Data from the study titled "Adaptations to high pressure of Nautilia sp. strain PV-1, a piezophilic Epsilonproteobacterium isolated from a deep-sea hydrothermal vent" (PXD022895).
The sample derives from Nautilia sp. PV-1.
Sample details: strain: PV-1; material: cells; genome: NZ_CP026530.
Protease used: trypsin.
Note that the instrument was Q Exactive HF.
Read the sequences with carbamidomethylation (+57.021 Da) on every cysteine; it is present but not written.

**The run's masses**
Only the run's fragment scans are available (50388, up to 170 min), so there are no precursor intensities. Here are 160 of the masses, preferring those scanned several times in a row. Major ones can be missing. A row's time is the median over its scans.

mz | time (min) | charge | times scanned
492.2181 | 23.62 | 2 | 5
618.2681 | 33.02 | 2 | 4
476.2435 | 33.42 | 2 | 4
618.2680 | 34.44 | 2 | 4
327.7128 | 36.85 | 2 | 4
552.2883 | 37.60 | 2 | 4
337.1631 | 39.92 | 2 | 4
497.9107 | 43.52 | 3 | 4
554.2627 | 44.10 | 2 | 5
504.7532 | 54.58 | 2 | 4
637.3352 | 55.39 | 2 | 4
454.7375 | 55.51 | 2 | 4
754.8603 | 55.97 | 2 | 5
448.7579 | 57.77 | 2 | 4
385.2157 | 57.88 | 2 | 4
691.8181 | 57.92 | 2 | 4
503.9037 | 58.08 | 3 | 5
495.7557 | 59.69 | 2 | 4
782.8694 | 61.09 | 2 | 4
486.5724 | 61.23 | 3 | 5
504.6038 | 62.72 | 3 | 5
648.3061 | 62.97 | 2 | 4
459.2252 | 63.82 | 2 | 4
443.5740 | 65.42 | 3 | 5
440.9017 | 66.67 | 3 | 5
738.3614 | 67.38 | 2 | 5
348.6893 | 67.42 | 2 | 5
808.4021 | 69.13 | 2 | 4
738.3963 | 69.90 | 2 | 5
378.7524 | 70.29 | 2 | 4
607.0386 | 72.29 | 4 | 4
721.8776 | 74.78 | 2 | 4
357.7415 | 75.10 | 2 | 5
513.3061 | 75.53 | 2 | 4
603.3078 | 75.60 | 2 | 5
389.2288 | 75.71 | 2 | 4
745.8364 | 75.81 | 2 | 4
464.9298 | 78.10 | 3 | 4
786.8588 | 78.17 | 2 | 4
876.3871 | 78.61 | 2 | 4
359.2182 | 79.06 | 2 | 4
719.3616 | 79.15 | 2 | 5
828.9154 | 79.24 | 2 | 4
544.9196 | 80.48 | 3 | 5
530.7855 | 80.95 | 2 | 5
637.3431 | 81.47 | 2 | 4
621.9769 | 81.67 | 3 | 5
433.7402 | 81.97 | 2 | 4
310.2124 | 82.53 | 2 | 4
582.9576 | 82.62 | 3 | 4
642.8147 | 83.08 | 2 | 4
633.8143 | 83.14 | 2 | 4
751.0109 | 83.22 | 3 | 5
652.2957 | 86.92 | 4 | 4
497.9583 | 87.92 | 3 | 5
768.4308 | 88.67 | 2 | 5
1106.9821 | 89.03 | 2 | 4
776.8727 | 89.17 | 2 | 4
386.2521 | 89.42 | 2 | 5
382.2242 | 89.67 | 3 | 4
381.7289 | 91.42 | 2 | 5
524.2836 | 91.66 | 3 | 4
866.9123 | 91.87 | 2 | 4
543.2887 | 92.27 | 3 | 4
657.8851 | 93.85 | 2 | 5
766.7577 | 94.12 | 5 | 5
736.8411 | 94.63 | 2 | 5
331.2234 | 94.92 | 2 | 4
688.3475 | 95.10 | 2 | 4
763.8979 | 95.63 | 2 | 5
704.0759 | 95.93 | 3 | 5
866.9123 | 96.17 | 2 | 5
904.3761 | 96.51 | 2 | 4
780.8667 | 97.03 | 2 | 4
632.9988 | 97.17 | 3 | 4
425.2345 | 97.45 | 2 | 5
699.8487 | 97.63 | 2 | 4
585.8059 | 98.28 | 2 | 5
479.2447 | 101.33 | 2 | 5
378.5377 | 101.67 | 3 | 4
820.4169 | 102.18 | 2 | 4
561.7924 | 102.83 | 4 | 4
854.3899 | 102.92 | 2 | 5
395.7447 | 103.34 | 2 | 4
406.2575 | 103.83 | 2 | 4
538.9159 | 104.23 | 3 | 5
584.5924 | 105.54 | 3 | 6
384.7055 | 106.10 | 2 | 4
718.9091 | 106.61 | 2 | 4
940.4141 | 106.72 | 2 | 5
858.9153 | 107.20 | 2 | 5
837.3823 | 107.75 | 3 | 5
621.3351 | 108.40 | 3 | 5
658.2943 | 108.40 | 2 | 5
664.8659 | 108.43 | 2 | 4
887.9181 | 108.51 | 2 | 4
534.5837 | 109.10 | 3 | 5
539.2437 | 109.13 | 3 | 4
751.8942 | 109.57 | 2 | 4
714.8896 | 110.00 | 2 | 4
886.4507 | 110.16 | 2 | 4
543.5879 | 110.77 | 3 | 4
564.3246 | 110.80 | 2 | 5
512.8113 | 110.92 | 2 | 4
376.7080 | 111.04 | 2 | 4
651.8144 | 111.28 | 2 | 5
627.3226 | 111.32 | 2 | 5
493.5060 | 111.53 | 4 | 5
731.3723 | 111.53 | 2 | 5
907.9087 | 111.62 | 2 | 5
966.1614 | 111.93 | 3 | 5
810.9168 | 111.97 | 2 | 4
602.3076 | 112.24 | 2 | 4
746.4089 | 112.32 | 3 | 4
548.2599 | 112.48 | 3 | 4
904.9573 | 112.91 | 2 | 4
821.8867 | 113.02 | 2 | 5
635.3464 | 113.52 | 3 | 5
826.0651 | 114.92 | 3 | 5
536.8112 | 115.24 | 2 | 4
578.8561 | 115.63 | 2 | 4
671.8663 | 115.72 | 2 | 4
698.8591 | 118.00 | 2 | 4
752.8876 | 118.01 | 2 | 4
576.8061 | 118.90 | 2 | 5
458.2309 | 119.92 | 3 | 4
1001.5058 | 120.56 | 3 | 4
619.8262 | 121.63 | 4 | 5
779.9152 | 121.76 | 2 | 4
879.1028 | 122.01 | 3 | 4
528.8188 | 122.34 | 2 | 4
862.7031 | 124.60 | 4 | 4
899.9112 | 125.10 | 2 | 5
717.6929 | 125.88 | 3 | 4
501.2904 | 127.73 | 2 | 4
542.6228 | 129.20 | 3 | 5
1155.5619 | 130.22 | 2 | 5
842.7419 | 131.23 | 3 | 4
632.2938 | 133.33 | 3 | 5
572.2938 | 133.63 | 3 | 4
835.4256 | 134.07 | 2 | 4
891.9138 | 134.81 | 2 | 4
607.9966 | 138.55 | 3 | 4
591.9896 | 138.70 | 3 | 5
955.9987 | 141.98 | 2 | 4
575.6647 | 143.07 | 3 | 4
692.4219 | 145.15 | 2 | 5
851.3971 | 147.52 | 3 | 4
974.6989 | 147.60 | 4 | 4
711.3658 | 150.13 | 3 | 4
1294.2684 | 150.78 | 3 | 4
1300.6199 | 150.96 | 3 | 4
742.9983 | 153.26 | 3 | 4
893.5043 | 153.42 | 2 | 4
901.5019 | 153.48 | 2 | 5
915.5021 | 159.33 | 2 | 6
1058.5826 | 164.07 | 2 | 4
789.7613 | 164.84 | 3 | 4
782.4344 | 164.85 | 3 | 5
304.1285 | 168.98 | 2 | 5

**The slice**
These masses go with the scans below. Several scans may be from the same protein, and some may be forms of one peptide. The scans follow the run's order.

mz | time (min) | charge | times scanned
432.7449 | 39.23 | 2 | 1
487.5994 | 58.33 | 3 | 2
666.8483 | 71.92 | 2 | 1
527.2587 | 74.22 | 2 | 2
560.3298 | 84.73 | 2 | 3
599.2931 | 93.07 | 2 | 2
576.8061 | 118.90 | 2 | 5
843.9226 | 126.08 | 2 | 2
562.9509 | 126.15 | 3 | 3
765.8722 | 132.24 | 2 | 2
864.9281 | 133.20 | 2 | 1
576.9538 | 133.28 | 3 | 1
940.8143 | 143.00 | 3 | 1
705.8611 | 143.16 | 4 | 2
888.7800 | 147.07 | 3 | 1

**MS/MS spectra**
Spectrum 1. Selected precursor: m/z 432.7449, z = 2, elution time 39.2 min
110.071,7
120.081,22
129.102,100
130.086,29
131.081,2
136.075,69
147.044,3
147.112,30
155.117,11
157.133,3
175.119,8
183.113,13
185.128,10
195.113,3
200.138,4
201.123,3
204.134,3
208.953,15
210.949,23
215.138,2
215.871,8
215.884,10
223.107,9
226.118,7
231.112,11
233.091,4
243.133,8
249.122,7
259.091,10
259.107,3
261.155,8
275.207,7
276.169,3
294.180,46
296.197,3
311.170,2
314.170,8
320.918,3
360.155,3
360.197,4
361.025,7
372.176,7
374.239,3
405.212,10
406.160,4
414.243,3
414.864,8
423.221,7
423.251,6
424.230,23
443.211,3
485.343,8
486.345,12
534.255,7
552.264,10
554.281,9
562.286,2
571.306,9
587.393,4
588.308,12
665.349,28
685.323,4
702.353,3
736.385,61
Peak annotations: [(147.112, "y1 +K"), (294.180, "y2 +F"), (423.221, "y3 +E"), (552.264, "y4 +E"), (665.349, "y5 +L"), (736.385, "y6 +A"), (200.138, "b2 +KA"), (571.306, "b5 +LEE"), (129.102, "y1-H2O"), (130.086, "y1-NH3"), (276.169, "y2-H2O"), (405.212, "y3-H2O"), (534.255, "y4-H2O"), (183.113, "b2-NH3"), (296.197, "b3-NH3"), (554.281, "b5-NH3"), (424.230, "precursor-NH3 2+"), (157.133, "int AL-CO"), (185.128, "int AL"), (215.138, "int LE-CO"), (243.133, "int LE"), (259.091, "int EE"), (314.170, "int ALE"), (372.176, "int LEE"), (406.160, "int EEF"), (443.211, "int ALEE"), (120.081, "imm. F")]
Best match: KALEEFK
Confidence in the match: highly likely
Close rivals: KAIEEFK [less likely]
I/L variants: identical fragment masses.
From: ATP synthase subunit alpha (atpA, B9L7Y5, Nautilia profundicola)

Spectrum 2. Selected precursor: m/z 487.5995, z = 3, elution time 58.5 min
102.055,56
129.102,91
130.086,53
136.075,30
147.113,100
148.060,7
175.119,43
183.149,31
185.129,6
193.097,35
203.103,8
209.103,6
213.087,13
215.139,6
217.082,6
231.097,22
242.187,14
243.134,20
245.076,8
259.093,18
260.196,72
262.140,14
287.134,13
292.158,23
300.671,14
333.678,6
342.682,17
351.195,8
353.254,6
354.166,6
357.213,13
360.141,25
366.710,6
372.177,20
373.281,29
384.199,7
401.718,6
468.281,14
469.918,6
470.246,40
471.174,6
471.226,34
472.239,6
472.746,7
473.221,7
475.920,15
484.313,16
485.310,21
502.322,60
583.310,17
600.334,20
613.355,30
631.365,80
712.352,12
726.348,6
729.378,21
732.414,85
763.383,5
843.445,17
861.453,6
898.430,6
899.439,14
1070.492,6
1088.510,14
Peak annotations: [(147.113, "y1 +K"), (260.196, "y2 +L"), (373.281, "y3 +L"), (502.322, "y4 +E"), (631.365, "y5 +E"), (732.414, "y6 +T"), (366.710, "y6 2+"), (861.453, "y7 +E"), (129.102, "b2 2+ +KK"), (485.310, "b4 +LD"), (600.334, "b5 +D"), (300.671, "b5 2+"), (729.378, "b6 +E"), (1088.510, "b9 +TEE"), (130.086, "y1-NH3"), (242.187, "y2-H2O"), (484.313, "y4-H2O"), (613.355, "y5-H2O"), (843.445, "y7-H2O"), (353.254, "b3-NH3"), (468.281, "b4-NH3"), (583.310, "b5-NH3"), (292.158, "b5-NH3 2+"), (712.352, "b6-NH3"), (1070.492, "b9-H2O"), (203.103, "int ET-CO"), (213.087, "int ET-H2O"), (215.139, "int EL-CO"), (217.082, "int DE-CO"), (231.097, "int ET"), (243.134, "int EL"), (245.076, "int DE"), (259.093, "int EE"), (354.166, "int EEL-H2O"), (357.213, "int KLD"), (360.141, "int ETE"), (372.177, "int EEL"), (472.239, "int KLDD"), (473.221, "int TEEL"), (102.055, "imm. E")]
Best match: KKLDDETEELLK
Confidence in the match: almost certain
Close rivals: none
From: ATP synthase subunit alpha (atpA, B9L7Y5, Nautilia profundicola)

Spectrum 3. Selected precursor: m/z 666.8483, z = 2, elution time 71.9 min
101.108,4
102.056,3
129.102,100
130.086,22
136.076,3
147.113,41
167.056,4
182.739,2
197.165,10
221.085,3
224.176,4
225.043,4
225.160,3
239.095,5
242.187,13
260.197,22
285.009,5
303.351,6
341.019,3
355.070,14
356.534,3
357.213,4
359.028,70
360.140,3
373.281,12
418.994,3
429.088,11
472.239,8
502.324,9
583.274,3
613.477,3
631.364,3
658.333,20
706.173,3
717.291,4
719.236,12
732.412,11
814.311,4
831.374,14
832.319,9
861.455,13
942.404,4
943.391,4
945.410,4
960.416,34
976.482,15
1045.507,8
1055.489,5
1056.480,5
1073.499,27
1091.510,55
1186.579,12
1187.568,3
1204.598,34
Against scan 2, this peptide measures about 128.09 Da lighter. Shared peaks include that scan's y1, y2, y3, y4, y5, y6 and y7. Moved by the same mass: scan 2's b4 to 357.213 (b3 here), b5 to 472.239 (b4 here), b9 to 960.416 (b8 here).
Peak annotations: [(147.113, "y1 +K"), (260.197, "y2 +L"), (373.281, "y3 +L"), (502.324, "y4 +E"), (631.364, "y5 +E"), (732.412, "y6 +T"), (861.455, "y7 +E"), (976.482, "y8 +D"), (1091.510, "y9 +D"), (1204.598, "y10 +L"), (242.187, "b2 +KL"), (357.213, "b3 +D"), (472.239, "b4 +D"), (831.374, "b7 +ETE"), (960.416, "b8 +E"), (1073.499, "b9 +L"), (1186.579, "b10 +L"), (129.102, "y1-H2O"), (130.086, "y1-NH3"), (1187.568, "y10-NH3"), (224.176, "b2-H2O"), (225.160, "b2-NH3"), (583.274, "b5-H2O"), (942.404, "b8-H2O"), (943.391, "b8-NH3"), (1055.489, "b9-H2O"), (1056.480, "b9-NH3"), (101.108, "a1"), (1045.507, "a9"), (658.333, "precursor-NH3 2+"), (360.140, "int ETE"), (102.056, "imm. E")]
Best match: KLDDETEELLK
Confidence in the match: almost certain
Close rivals: none
From: ATP synthase subunit alpha (atpA, B9L7Y5, Nautilia profundicola)

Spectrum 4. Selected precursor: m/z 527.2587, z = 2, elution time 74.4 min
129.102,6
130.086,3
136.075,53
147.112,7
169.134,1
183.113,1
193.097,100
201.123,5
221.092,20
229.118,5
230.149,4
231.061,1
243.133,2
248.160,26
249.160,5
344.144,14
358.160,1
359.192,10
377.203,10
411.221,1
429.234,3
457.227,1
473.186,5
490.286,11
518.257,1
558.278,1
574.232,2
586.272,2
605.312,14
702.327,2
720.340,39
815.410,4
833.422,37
Peak annotations: no assignments
Best match: not identified

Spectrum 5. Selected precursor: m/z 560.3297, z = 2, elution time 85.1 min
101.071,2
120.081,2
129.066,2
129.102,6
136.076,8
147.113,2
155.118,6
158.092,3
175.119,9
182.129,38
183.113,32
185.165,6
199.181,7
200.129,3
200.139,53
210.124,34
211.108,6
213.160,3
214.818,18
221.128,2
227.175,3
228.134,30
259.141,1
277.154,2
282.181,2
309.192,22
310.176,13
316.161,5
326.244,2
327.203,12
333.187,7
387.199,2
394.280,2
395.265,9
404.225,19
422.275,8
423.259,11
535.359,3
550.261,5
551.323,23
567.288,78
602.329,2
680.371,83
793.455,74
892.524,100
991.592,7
Peak annotations: [(175.119, "y1 +R"), (333.187, "y3 +GT"), (404.225, "y4 +A"), (567.288, "y5 +Y"), (680.371, "y6 +I"), (793.455, "y7 +I"), (892.524, "y8 +V"), (991.592, "y9 +V"), (228.134, "b2 +QV"), (327.203, "b3 +V"), (158.092, "y1-NH3"), (259.141, "y2-NH3"), (316.161, "y3-NH3"), (387.199, "y4-NH3"), (550.261, "y5-NH3"), (210.124, "b2-H2O"), (211.108, "b2-NH3"), (309.192, "b3-H2O"), (310.176, "b3-NH3"), (422.275, "b4-H2O"), (423.259, "b4-NH3"), (535.359, "b5-H2O"), (101.071, "a1"), (200.139, "a2"), (551.323, "precursor-H2O 2+"), (129.066, "int AG"), (185.165, "int VI-CO"), (199.181, "int II-CO"), (213.160, "int VI"), (227.175, "int II"), (277.154, "int IY"), (326.244, "int VII"), (136.076, "imm. Y")]
Best match: QVVIIYAGTR
Confidence in the match: almost certain
Close rivals: none
From: ATP synthase subunit alpha (atpA, B9L7Y5, Nautilia profundicola)

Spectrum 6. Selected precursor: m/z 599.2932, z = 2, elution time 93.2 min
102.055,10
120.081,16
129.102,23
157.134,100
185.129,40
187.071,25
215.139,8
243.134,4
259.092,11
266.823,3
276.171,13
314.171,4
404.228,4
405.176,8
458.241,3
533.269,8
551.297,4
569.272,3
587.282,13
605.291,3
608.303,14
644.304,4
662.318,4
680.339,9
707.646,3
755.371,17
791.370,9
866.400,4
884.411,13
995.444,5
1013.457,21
Peak annotations: [(608.303, "y6"), (755.371, "y7 +F"), (884.411, "y8 +E"), (1013.457, "y9 +E"), (185.129, "b2 +AL"), (314.171, "b3 +E"), (187.071, "y2-H2O"), (866.400, "y8-H2O"), (995.444, "y9-H2O"), (157.134, "a2"), (215.139, "int LE-CO"), (243.134, "int LE"), (259.092, "int EE"), (276.171, "int FK"), (404.228, "int FKAG"), (405.176, "int AGFE"), (102.055, "imm. E"), (120.081, "imm. F")]
Best match: ALEEFKAGFEG
Confidence in the match: highly likely
Close rivals: none
From: ATP synthase subunit alpha (atpA, B9L7Y5, Nautilia profundicola)

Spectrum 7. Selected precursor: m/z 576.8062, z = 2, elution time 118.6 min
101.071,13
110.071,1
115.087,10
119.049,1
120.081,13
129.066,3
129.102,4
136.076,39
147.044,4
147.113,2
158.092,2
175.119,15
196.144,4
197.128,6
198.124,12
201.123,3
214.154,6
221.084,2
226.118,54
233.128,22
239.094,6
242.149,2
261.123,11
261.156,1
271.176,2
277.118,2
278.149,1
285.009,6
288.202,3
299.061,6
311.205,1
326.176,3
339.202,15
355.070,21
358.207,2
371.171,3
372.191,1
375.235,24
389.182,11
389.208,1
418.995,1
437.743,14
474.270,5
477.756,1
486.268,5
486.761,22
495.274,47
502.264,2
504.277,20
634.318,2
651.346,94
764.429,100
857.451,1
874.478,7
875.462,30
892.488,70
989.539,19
Peak annotations: [(175.119, "y1 +R"), (288.202, "y2 +I"), (375.235, "y3 +S"), (504.277, "y4 +E"), (651.346, "y5 +F"), (326.176, "y5 2+"), (764.429, "y6 +I"), (892.488, "y7 +Q"), (989.539, "y8 +P"), (495.274, "y8 2+"), (261.123, "b2 +YP"), (389.182, "b3 +Q"), (502.264, "b4 +I"), (158.092, "y1-NH3"), (271.176, "y2-NH3"), (358.207, "y3-NH3"), (486.268, "y4-H2O"), (634.318, "y5-NH3"), (874.478, "y7-H2O"), (875.462, "y7-NH3"), (437.743, "y7-H2O 2+"), (486.761, "y8-NH3 2+"), (371.171, "b3-H2O"), (233.128, "a2"), (474.270, "a4"), (198.124, "int PQ-CO"), (201.123, "int SI"), (214.154, "int QI-CO"), (226.118, "int PQ"), (242.149, "int QI"), (277.118, "int FE"), (339.202, "int PQI"), (101.071, "imm. Q"), (120.081, "imm. F"), (136.076, "imm. Y")]
Best match: YPQIFESIR
Confidence in the match: almost certain
Close rivals: none
From: ATP synthase subunit alpha (atpA, B9L7Y5, Nautilia profundicola)

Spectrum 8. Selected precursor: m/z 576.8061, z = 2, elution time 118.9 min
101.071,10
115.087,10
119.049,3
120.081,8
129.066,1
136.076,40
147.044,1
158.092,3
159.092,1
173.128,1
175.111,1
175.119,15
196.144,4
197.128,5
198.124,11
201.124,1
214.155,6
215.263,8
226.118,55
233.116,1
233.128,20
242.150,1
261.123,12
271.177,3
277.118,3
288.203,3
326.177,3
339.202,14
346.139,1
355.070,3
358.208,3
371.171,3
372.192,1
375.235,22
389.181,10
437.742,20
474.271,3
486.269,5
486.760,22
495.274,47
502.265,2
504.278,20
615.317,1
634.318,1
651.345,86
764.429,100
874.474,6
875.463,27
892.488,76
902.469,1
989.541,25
The same precursor as scan 7 and at about the same time. The peaks in common include that scan's y3, y4, y5, y5 2+, y6, y7, y8 and y8 2+.
Peak annotations: [(175.119, "y1 +R"), (288.203, "y2 +I"), (375.235, "y3 +S"), (504.278, "y4 +E"), (651.345, "y5 +F"), (326.177, "y5 2+"), (764.429, "y6 +I"), (892.488, "y7 +Q"), (989.541, "y8 +P"), (495.274, "y8 2+"), (261.123, "b2 +YP"), (389.181, "b3 +Q"), (502.265, "b4 +I"), (158.092, "y1-NH3"), (271.177, "y2-NH3"), (358.208, "y3-NH3"), (486.269, "y4-H2O"), (634.318, "y5-NH3"), (874.474, "y7-H2O"), (875.463, "y7-NH3"), (437.742, "y7-H2O 2+"), (486.760, "y8-NH3 2+"), (371.171, "b3-H2O"), (233.128, "a2"), (474.271, "a4"), (173.128, "int SI-CO"), (198.124, "int PQ-CO"), (201.124, "int SI"), (214.155, "int QI-CO"), (226.118, "int PQ"), (242.150, "int QI"), (277.118, "int FE"), (339.202, "int PQI"), (615.317, "int PQIFE"), (101.071, "imm. Q"), (120.081, "imm. F"), (136.076, "imm. Y")]
Best match: YPQIFESIR
Confidence in the match: almost certain
Close rivals: none
From: ATP synthase subunit alpha (atpA, B9L7Y5, Nautilia profundicola)

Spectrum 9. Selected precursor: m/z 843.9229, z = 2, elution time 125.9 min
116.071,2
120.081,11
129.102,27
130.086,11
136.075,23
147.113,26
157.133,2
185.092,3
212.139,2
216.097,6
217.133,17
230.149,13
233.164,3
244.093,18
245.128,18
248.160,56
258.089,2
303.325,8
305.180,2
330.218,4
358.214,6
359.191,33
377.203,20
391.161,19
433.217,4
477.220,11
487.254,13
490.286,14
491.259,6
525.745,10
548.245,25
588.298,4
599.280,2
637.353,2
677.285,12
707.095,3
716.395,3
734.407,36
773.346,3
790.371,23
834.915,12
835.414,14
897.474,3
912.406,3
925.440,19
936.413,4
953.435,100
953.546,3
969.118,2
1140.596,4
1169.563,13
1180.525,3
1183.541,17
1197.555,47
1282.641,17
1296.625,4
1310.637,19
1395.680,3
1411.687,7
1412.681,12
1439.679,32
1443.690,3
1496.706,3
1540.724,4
Peak annotations: [(147.113, "y1 +K"), (248.160, "y2 +T"), (377.203, "y3 +E"), (490.286, "y4 +I"), (637.353, "y5 +F"), (734.407, "y6 +P"), (897.474, "y7 +Y"), (433.217, "b3 +RFE"), (548.245, "b4 +D"), (677.285, "b5 +E"), (790.371, "b6 +L"), (953.435, "b7 +Y"), (477.220, "b7 2+"), (525.745, "b8 2+ +P"), (1197.555, "b9 +F"), (599.280, "b9 2+"), (1310.637, "b10 +I"), (1439.679, "b11 +E"), (1540.724, "b12 +T"), (129.102, "y1-H2O"), (130.086, "y1-NH3"), (230.149, "y2-H2O"), (359.191, "y3-H2O"), (716.395, "y6-H2O"), (773.346, "b6-NH3"), (936.413, "b7-NH3"), (1180.525, "b9-NH3"), (925.440, "a7"), (1169.563, "a9"), (1282.641, "a10"), (1411.687, "a11"), (834.915, "precursor-H2O 2+"), (835.414, "precursor-NH3 2+"), (217.133, "int PF-CO"), (245.128, "int PF"), (358.214, "int PFI"), (487.254, "int PFIE"), (588.298, "int PFIET"), (120.081, "imm. F"), (136.075, "imm. Y"), (1412.681, "a11 iso1")]
Best match: RFEDELYPFIETK
Confidence in the match: almost certain
Close rivals: none
From: ATP synthase subunit alpha (atpA, B9L7Y5, Nautilia profundicola)
Looks chimeric with: NEFIGNVYEEWGTK (2+), giving b2 244.093, y3 305.180, b3 391.161, y4 491.259, y7 912.406

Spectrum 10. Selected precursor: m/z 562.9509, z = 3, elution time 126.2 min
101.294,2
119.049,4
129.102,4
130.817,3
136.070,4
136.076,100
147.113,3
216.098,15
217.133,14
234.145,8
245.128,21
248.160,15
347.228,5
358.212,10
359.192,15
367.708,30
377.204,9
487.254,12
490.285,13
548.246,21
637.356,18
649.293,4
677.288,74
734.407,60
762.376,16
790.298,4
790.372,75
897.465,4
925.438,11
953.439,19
The same neutral mass as scan 9, at another charge and at about the same time. The peaks in common include that scan's b7, y1, y2, y3, y4, y5, y6 and y7.
Peak annotations: [(147.113, "y1 +K"), (248.160, "y2 +T"), (377.204, "y3 +E"), (490.285, "y4 +I"), (637.356, "y5 +F"), (734.407, "y6 +P"), (367.708, "y6 2+"), (897.465, "y7 +Y"), (548.246, "b4"), (677.288, "b5 +E"), (790.372, "b6 +L"), (953.439, "b7 +Y"), (129.102, "y1-H2O"), (359.192, "y3-H2O"), (649.293, "a5"), (762.376, "a6"), (925.438, "a7"), (217.133, "int PF-CO"), (245.128, "int PF"), (358.212, "int PFI"), (487.254, "int PFIE"), (136.076, "imm. Y")]
Best match: RFEDELYPFIETK
Confidence in the match: almost certain
Close rivals: none
From: ATP synthase subunit alpha (atpA, B9L7Y5, Nautilia profundicola)

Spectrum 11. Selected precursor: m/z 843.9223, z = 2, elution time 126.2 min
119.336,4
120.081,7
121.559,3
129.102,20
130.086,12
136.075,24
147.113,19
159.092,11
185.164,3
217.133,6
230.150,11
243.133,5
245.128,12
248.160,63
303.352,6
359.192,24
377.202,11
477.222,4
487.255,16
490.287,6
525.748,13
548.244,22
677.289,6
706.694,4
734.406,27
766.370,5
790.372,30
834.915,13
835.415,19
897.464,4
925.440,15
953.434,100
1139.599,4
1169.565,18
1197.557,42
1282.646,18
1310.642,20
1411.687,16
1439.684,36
The same neutral mass as scan 10, in a different charge state and at about the same time. Shared peaks include that scan's b6, b7, y1, y2, y3, y4, y6 and y7.
Peak annotations: [(147.113, "y1 +K"), (248.160, "y2 +T"), (377.202, "y3 +E"), (490.287, "y4 +I"), (734.406, "y6 +PF"), (897.464, "y7 +Y"), (1139.599, "y9 +EL"), (548.244, "b4"), (677.289, "b5 +E"), (790.372, "b6 +L"), (953.434, "b7 +Y"), (477.222, "b7 2+"), (525.748, "b8 2+ +P"), (1197.557, "b9 +F"), (1310.642, "b10 +I"), (1439.684, "b11 +E"), (129.102, "y1-H2O"), (130.086, "y1-NH3"), (230.150, "y2-H2O"), (359.192, "y3-H2O"), (925.440, "a7"), (1169.565, "a9"), (1282.646, "a10"), (1411.687, "a11"), (834.915, "precursor-H2O 2+"), (835.415, "precursor-NH3 2+"), (217.133, "int PF-CO"), (243.133, "int EL"), (245.128, "int PF"), (487.255, "int PFIE"), (120.081, "imm. F"), (136.075, "imm. Y")]
Best match: RFEDELYPFIETK
Confidence in the match: almost certain
Close rivals: none
From: ATP synthase subunit alpha (atpA, B9L7Y5, Nautilia profundicola)

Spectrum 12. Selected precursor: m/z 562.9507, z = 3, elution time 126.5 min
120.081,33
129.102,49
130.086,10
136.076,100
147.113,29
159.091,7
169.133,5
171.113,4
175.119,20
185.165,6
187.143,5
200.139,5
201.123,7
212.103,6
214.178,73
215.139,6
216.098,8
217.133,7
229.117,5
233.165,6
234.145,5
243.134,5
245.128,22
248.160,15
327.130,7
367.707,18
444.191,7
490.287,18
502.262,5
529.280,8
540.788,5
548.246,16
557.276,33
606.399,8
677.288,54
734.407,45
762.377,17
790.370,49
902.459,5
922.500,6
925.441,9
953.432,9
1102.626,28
The same neutral mass as scan 11, in a different charge state and at about the same time. Shared peaks include that scan's b4, b5, b6, b7, y1, y2, y4 and y6.
Peak annotations: [(147.113, "y1 +K"), (248.160, "y2 +T"), (490.287, "y4 +IE"), (734.407, "y6 +PF"), (367.707, "y6 2+"), (548.246, "b4"), (677.288, "b5 +E"), (790.370, "b6 +L"), (953.432, "b7 +Y"), (129.102, "y1-H2O"), (130.086, "y1-NH3"), (762.377, "a6"), (925.441, "a7"), (557.276, "precursor-NH3 3+"), (215.139, "int EL-CO"), (217.133, "int PF-CO"), (243.134, "int EL"), (245.128, "int PF"), (120.081, "imm. F"), (136.076, "imm. Y")]
Best match: RFEDELYPFIETK
Confidence in the match: almost certain
Close rivals: none
From: ATP synthase subunit alpha (atpA, B9L7Y5, Nautilia profundicola)

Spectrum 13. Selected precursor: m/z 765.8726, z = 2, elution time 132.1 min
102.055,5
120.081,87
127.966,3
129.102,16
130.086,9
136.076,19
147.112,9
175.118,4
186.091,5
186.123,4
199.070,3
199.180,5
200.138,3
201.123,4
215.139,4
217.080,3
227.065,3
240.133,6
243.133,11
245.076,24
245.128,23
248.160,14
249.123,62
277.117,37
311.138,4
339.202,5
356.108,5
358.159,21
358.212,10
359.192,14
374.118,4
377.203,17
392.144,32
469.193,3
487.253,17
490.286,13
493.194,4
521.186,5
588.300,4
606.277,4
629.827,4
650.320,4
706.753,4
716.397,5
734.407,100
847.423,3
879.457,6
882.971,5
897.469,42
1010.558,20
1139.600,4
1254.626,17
Against scan 11, the neutral mass is about 156.10 Da lighter. The peaks in common include scan 11's y1, y2, y3, y4, y6, y7 and y9. Moved by the same mass: scan 11's b4 to 392.144 (b3 here), b5 to 521.186 (b4 here).
Peak annotations: [(147.112, "y1 +K"), (248.160, "y2 +T"), (377.203, "y3 +E"), (490.286, "y4 +I"), (734.407, "y6 +PF"), (897.469, "y7 +Y"), (1010.558, "y8 +L"), (1139.600, "y9 +E"), (1254.626, "y10 +D"), (277.117, "b2 +FE"), (392.144, "b3 +D"), (521.186, "b4 +E"), (129.102, "y1-H2O"), (130.086, "y1-NH3"), (359.192, "y3-H2O"), (716.397, "y6-H2O"), (879.457, "y7-H2O"), (249.123, "a2"), (493.194, "a4"), (215.139, "int EL-CO"), (217.080, "int ED-CO"), (227.065, "int ED-H2O"), (243.133, "int EL"), (245.076, "int ED"), (245.128, "int PF"), (356.108, "int EDE-H2O"), (358.159, "int DEL"), (358.212, "int PFI"), (374.118, "int EDE"), (487.253, "int PFIE"), (588.300, "int PFIET"), (102.055, "imm. E"), (120.081, "imm. F"), (136.076, "imm. Y")]
Best match: FEDELYPFIETK
Confidence in the match: almost certain
Close rivals: none
From: ATP synthase subunit alpha (atpA, B9L7Y5, Nautilia profundicola)

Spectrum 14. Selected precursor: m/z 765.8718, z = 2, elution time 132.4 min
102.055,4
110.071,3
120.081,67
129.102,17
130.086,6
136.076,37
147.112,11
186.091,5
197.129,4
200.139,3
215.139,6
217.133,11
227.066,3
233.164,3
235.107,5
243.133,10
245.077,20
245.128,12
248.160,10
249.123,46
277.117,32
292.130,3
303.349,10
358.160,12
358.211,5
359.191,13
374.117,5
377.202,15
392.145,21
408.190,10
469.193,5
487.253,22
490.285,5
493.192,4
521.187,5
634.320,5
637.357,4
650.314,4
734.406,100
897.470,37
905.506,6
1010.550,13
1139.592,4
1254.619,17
Same precursor as scan 13 and at about the same time. Recurring here: scan 13's y2, y3, y4, y6, y7, y8, y9 and y10.
Peak annotations: [(147.112, "y1 +K"), (248.160, "y2 +T"), (377.202, "y3 +E"), (490.285, "y4 +I"), (637.357, "y5 +F"), (734.406, "y6 +P"), (897.470, "y7 +Y"), (1010.550, "y8 +L"), (1139.592, "y9 +E"), (1254.619, "y10 +D"), (277.117, "b2 +FE"), (392.145, "b3 +D"), (521.187, "b4 +E"), (129.102, "y1-H2O"), (130.086, "y1-NH3"), (359.191, "y3-H2O"), (249.123, "a2"), (493.192, "a4"), (215.139, "int EL-CO"), (217.133, "int PF-CO"), (227.066, "int ED-H2O"), (243.133, "int EL"), (245.077, "int ED"), (245.128, "int PF"), (358.160, "int DEL"), (358.211, "int PFI"), (374.117, "int EDE"), (408.190, "int YPF"), (487.253, "int PFIE"), (102.055, "imm. E"), (120.081, "imm. F"), (136.076, "imm. Y")]
Best match: FEDELYPFIETK
Confidence in the match: almost certain
Close rivals: none
From: ATP synthase subunit alpha (atpA, B9L7Y5, Nautilia profundicola)

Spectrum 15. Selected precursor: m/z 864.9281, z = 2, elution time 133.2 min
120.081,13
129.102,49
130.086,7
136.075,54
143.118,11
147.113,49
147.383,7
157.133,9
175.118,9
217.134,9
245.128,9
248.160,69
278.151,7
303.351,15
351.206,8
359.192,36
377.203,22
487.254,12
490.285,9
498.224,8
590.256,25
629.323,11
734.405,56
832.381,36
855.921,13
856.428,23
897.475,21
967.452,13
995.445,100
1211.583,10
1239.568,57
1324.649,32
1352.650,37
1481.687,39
Compared with scan 9, the neutral mass is about 42.01 Da heavier. The peaks in common include scan 9's y1, y2, y3, y4, y6 and y7. Moved by the same mass, divided by the ion's charge: scan 9's b4 to 590.256, b6 to 832.381, b7 to 995.445, b7 2+ to 498.224, b9 to 1239.568.
Peak annotations: [(147.113, "y1 +K"), (248.160, "y2 +T"), (377.203, "y3 +E"), (490.285, "y4 +I"), (734.405, "y6 +PF"), (897.475, "y7 +Y"), (590.256, "b4"), (832.381, "b6 +EL"), (995.445, "b7 +Y"), (498.224, "b7 2+"), (1239.568, "b9 +PF"), (1352.650, "b10 +I"), (1481.687, "b11 +E"), (129.102, "y1-H2O"), (130.086, "y1-NH3"), (359.192, "y3-H2O"), (967.452, "a7"), (1324.649, "a10"), (855.921, "precursor-H2O 2+"), (217.134, "int PF-CO"), (245.128, "int PF"), (487.254, "int PFIE"), (120.081, "imm. F"), (136.075, "imm. Y"), (856.428, "precursor-H2O 2+ iso1")]
Best match: [Acetyl]-RFEDELYPFIETK
Confidence in the match: more likely than not
Close rivals: none
From: ATP synthase subunit alpha (atpA, B9L7Y5, Nautilia profundicola), if the peptide is right

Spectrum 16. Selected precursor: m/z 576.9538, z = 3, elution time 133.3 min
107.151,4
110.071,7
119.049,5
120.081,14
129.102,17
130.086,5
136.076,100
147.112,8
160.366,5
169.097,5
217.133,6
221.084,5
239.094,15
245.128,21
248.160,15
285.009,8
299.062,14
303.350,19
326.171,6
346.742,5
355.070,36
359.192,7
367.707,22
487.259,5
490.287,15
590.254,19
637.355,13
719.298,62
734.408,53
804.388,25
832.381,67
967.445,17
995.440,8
Compared with scan 9, the neutral mass is about 42.01 Da heavier. The peaks in common include that scan's y1, y2, y4, y5 and y6. Moved by the same mass: that scan's b4 to 590.254, b5 to 719.298, b6 to 832.381, b7 to 995.440.
Peak annotations: [(147.112, "y1 +K"), (248.160, "y2 +T"), (490.287, "y4 +IE"), (637.355, "y5 +F"), (734.408, "y6 +P"), (367.707, "y6 2+"), (590.254, "b4"), (719.298, "b5 +E"), (832.381, "b6 +L"), (995.440, "b7 +Y"), (129.102, "y1-H2O"), (130.086, "y1-NH3"), (359.192, "y3-H2O"), (804.388, "a6"), (967.445, "a7"), (217.133, "int PF-CO"), (245.128, "int PF"), (120.081, "imm. F"), (136.076, "imm. Y")]
Best match: [Acetyl]-RFEDELYPFIETK
Confidence in the match: more likely than not
Close rivals: none
From: ATP synthase subunit alpha (atpA, B9L7Y5, Nautilia profundicola), if the peptide is right

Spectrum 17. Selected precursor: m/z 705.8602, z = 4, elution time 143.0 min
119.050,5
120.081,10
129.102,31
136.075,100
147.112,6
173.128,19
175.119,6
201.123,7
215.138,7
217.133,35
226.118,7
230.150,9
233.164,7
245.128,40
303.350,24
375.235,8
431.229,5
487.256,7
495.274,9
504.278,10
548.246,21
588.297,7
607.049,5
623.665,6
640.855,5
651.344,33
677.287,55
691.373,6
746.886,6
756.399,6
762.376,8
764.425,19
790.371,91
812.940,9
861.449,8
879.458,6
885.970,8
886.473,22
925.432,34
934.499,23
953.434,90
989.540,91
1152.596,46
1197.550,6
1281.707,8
Against scan 9, this peptide measures about 1133.58 Da heavier. Shared peaks include that scan's b4, b5, b6, b7 and b9.
Peak annotations: [(175.119, "y1 +R"), (375.235, "y3 +SI"), (504.278, "y4 +E"), (651.344, "y5 +F"), (764.425, "y6 +I"), (989.540, "y8 +PQ"), (495.274, "y8 2+"), (1152.596, "y9 +Y"), (640.855, "y10 2+ +K"), (691.373, "y11 2+ +T"), (885.970, "y14 2+ +FIE"), (934.499, "y15 2+ +P"), (548.246, "b4"), (677.287, "b5 +E"), (790.371, "b6 +L"), (953.434, "b7 +Y"), (1197.550, "b9 +PF"), (487.256, "y4-NH3"), (746.886, "y12-H2O 2+"), (762.376, "a6"), (173.128, "int SI-CO"), (201.123, "int SI"), (217.133, "int PF-CO"), (226.118, "int PQ"), (230.150, "int TK"), (245.128, "int PF"), (588.297, "int PFIET"), (120.081, "imm. F"), (136.075, "imm. Y")]
Best match: RFEDELYPFIETKYPQIFESIR
Confidence in the match: almost certain
Close rivals: none
From: ATP synthase subunit alpha (atpA, B9L7Y5, Nautilia profundicola)

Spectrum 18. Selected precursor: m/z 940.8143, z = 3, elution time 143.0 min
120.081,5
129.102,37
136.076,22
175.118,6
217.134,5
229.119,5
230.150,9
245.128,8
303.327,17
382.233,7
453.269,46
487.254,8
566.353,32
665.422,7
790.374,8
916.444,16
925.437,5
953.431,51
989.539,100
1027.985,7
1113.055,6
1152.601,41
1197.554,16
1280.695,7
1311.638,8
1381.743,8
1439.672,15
The same neutral mass as scan 17, in a different charge state and at about the same time. Recurring here: that scan's b6, b7, b9, y1, y8 and y9.
Peak annotations: [(175.118, "y1 +R"), (989.539, "y8"), (1152.601, "y9 +Y"), (1280.695, "y10 +K"), (1381.743, "y11 +T"), (790.374, "b6"), (953.431, "b7 +Y"), (1197.554, "b9 +PF"), (1439.672, "b11 +IE"), (916.444, "b14 2+ +TKY"), (487.254, "y4-NH3"), (925.437, "a7"), (217.134, "int PF-CO"), (230.150, "int TK"), (245.128, "int PF"), (120.081, "imm. F"), (136.076, "imm. Y")]
Best match: RFEDELYPFIETKYPQIFESIR
Confidence in the match: highly likely
Close rivals: none
From: ATP synthase subunit alpha (atpA, B9L7Y5, Nautilia profundicola)

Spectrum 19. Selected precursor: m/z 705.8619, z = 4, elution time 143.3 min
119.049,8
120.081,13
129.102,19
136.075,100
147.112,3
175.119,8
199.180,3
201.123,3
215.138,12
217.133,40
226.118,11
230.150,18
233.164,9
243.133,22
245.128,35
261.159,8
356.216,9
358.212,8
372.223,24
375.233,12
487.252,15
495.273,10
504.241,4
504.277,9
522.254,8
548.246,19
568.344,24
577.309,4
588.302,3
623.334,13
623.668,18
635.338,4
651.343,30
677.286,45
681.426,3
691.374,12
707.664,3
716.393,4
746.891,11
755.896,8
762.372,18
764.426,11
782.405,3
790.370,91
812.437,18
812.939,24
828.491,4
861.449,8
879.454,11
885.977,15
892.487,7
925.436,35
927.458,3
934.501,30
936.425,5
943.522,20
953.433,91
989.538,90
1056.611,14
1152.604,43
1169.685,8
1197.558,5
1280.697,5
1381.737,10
The same neutral mass as scan 18, at another charge and at about the same time. The peaks in common include that scan's b6, b7, b9, y1, y8, y9, y10 and y11.
Peak annotations: [(175.119, "y1 +R"), (375.233, "y3 +SI"), (504.277, "y4 +E"), (651.343, "y5 +F"), (764.426, "y6 +I"), (892.487, "y7 +Q"), (989.538, "y8 +P"), (495.273, "y8 2+"), (1152.604, "y9 +Y"), (1280.697, "y10 +K"), (1381.737, "y11 +T"), (691.374, "y11 2+"), (755.896, "y12 2+ +E"), (812.437, "y13 2+ +I"), (885.977, "y14 2+ +F"), (934.501, "y15 2+ +P"), (623.334, "y15 3+"), (548.246, "b4"), (677.286, "b5 +E"), (790.370, "b6 +L"), (953.433, "b7 +Y"), (1197.558, "b9 +PF"), (487.252, "y4-NH3"), (746.891, "y12-H2O 2+"), (762.372, "a6"), (925.436, "a7"), (201.123, "int SI"), (215.138, "int EL-CO"), (217.133, "int PF-CO"), (226.118, "int PQ"), (230.150, "int TK"), (233.164, "int FI-CO"), (243.133, "int EL"), (245.128, "int PF"), (261.159, "int FI"), (358.212, "int PFI"), (522.254, "int ETKY"), (588.302, "int PFIET"), (716.393, "int PFIETK"), (120.081, "imm. F"), (136.075, "imm. Y"), (623.668, "y15 3+ iso1"), (812.939, "y13 2+ iso1")]
Best match: RFEDELYPFIETKYPQIFESIR
Confidence in the match: almost certain
Close rivals: none
From: ATP synthase subunit alpha (atpA, B9L7Y5, Nautilia profundicola)

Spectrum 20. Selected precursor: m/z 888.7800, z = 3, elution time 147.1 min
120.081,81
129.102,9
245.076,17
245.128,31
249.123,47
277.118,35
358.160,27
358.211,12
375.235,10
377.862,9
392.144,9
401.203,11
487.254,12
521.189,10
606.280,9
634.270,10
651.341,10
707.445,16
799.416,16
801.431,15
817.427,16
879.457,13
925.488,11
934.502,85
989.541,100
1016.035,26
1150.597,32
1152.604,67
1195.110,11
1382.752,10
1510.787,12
Against scan 17, this peptide measures about 156.09 Da lighter. The peaks in common include scan 17's y3, y5, y8, y9 and y15 2+. Moved by the same mass: that scan's b4 to 392.144 (b3 here), b5 to 521.189 (b4 here), b6 to 634.270 (b5 here).
Peak annotations: [(375.235, "y3 +SIR"), (651.341, "y5 +FE"), (989.541, "y8 +PQI"), (1152.604, "y9 +Y"), (1510.787, "y12 +ETK"), (934.502, "y15 2+ +PFI"), (1016.035, "y16 2+ +Y"), (277.118, "b2 +FE"), (392.144, "b3 +D"), (521.189, "b4 +E"), (634.270, "b5 +L"), (358.211, "y3-NH3"), (487.254, "y4-NH3"), (925.488, "y15-H2O 2+"), (249.123, "a2"), (606.280, "a5"), (245.076, "int ED"), (245.128, "int PF"), (358.160, "int DEL"), (120.081, "imm. F")]
Best match: FEDELYPFIETKYPQIFESIR
Confidence in the match: almost certain
Close rivals: none
From: ATP synthase subunit alpha (atpA, B9L7Y5, Nautilia profundicola)

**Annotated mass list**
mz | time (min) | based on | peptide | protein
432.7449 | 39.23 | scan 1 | KALEEFK | atpA
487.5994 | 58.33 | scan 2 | KKLDDETEELLK | atpA
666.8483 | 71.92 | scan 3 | KLDDETEELLK | atpA
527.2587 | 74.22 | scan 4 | no label | -
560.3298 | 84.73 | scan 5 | QVVIIYAGTR | atpA
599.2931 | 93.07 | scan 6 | ALEEFKAGFEG | atpA
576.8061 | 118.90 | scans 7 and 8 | YPQIFESIR | atpA
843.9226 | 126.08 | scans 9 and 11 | RFEDELYPFIETK | atpA
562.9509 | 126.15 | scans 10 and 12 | RFEDELYPFIETK | atpA
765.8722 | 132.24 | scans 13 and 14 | FEDELYPFIETK | atpA
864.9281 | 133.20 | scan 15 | [Acetyl]-RFEDELYPFIETK (uncertain) | atpA, if the peptide is right
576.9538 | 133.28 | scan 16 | [Acetyl]-RFEDELYPFIETK (uncertain) | atpA, if the peptide is right
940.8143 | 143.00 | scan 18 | RFEDELYPFIETKYPQIFESIR | atpA
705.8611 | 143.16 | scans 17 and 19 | RFEDELYPFIETKYPQIFESIR | atpA
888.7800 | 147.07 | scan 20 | FEDELYPFIETKYPQIFESIR | atpA

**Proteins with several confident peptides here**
- Scans 1, 2, 3, 5, 6, 7, 8, 9, 10, 11, 12, 13, 14, 17, 18, 19 and 20: 10 peptides of ATP synthase subunit alpha (atpA, B9L7Y5, Nautilia profundicola). These scans cover residues 430-439, 452-473 and 476-499 of its 499 residues. Scans 15 and 16 may belong here too.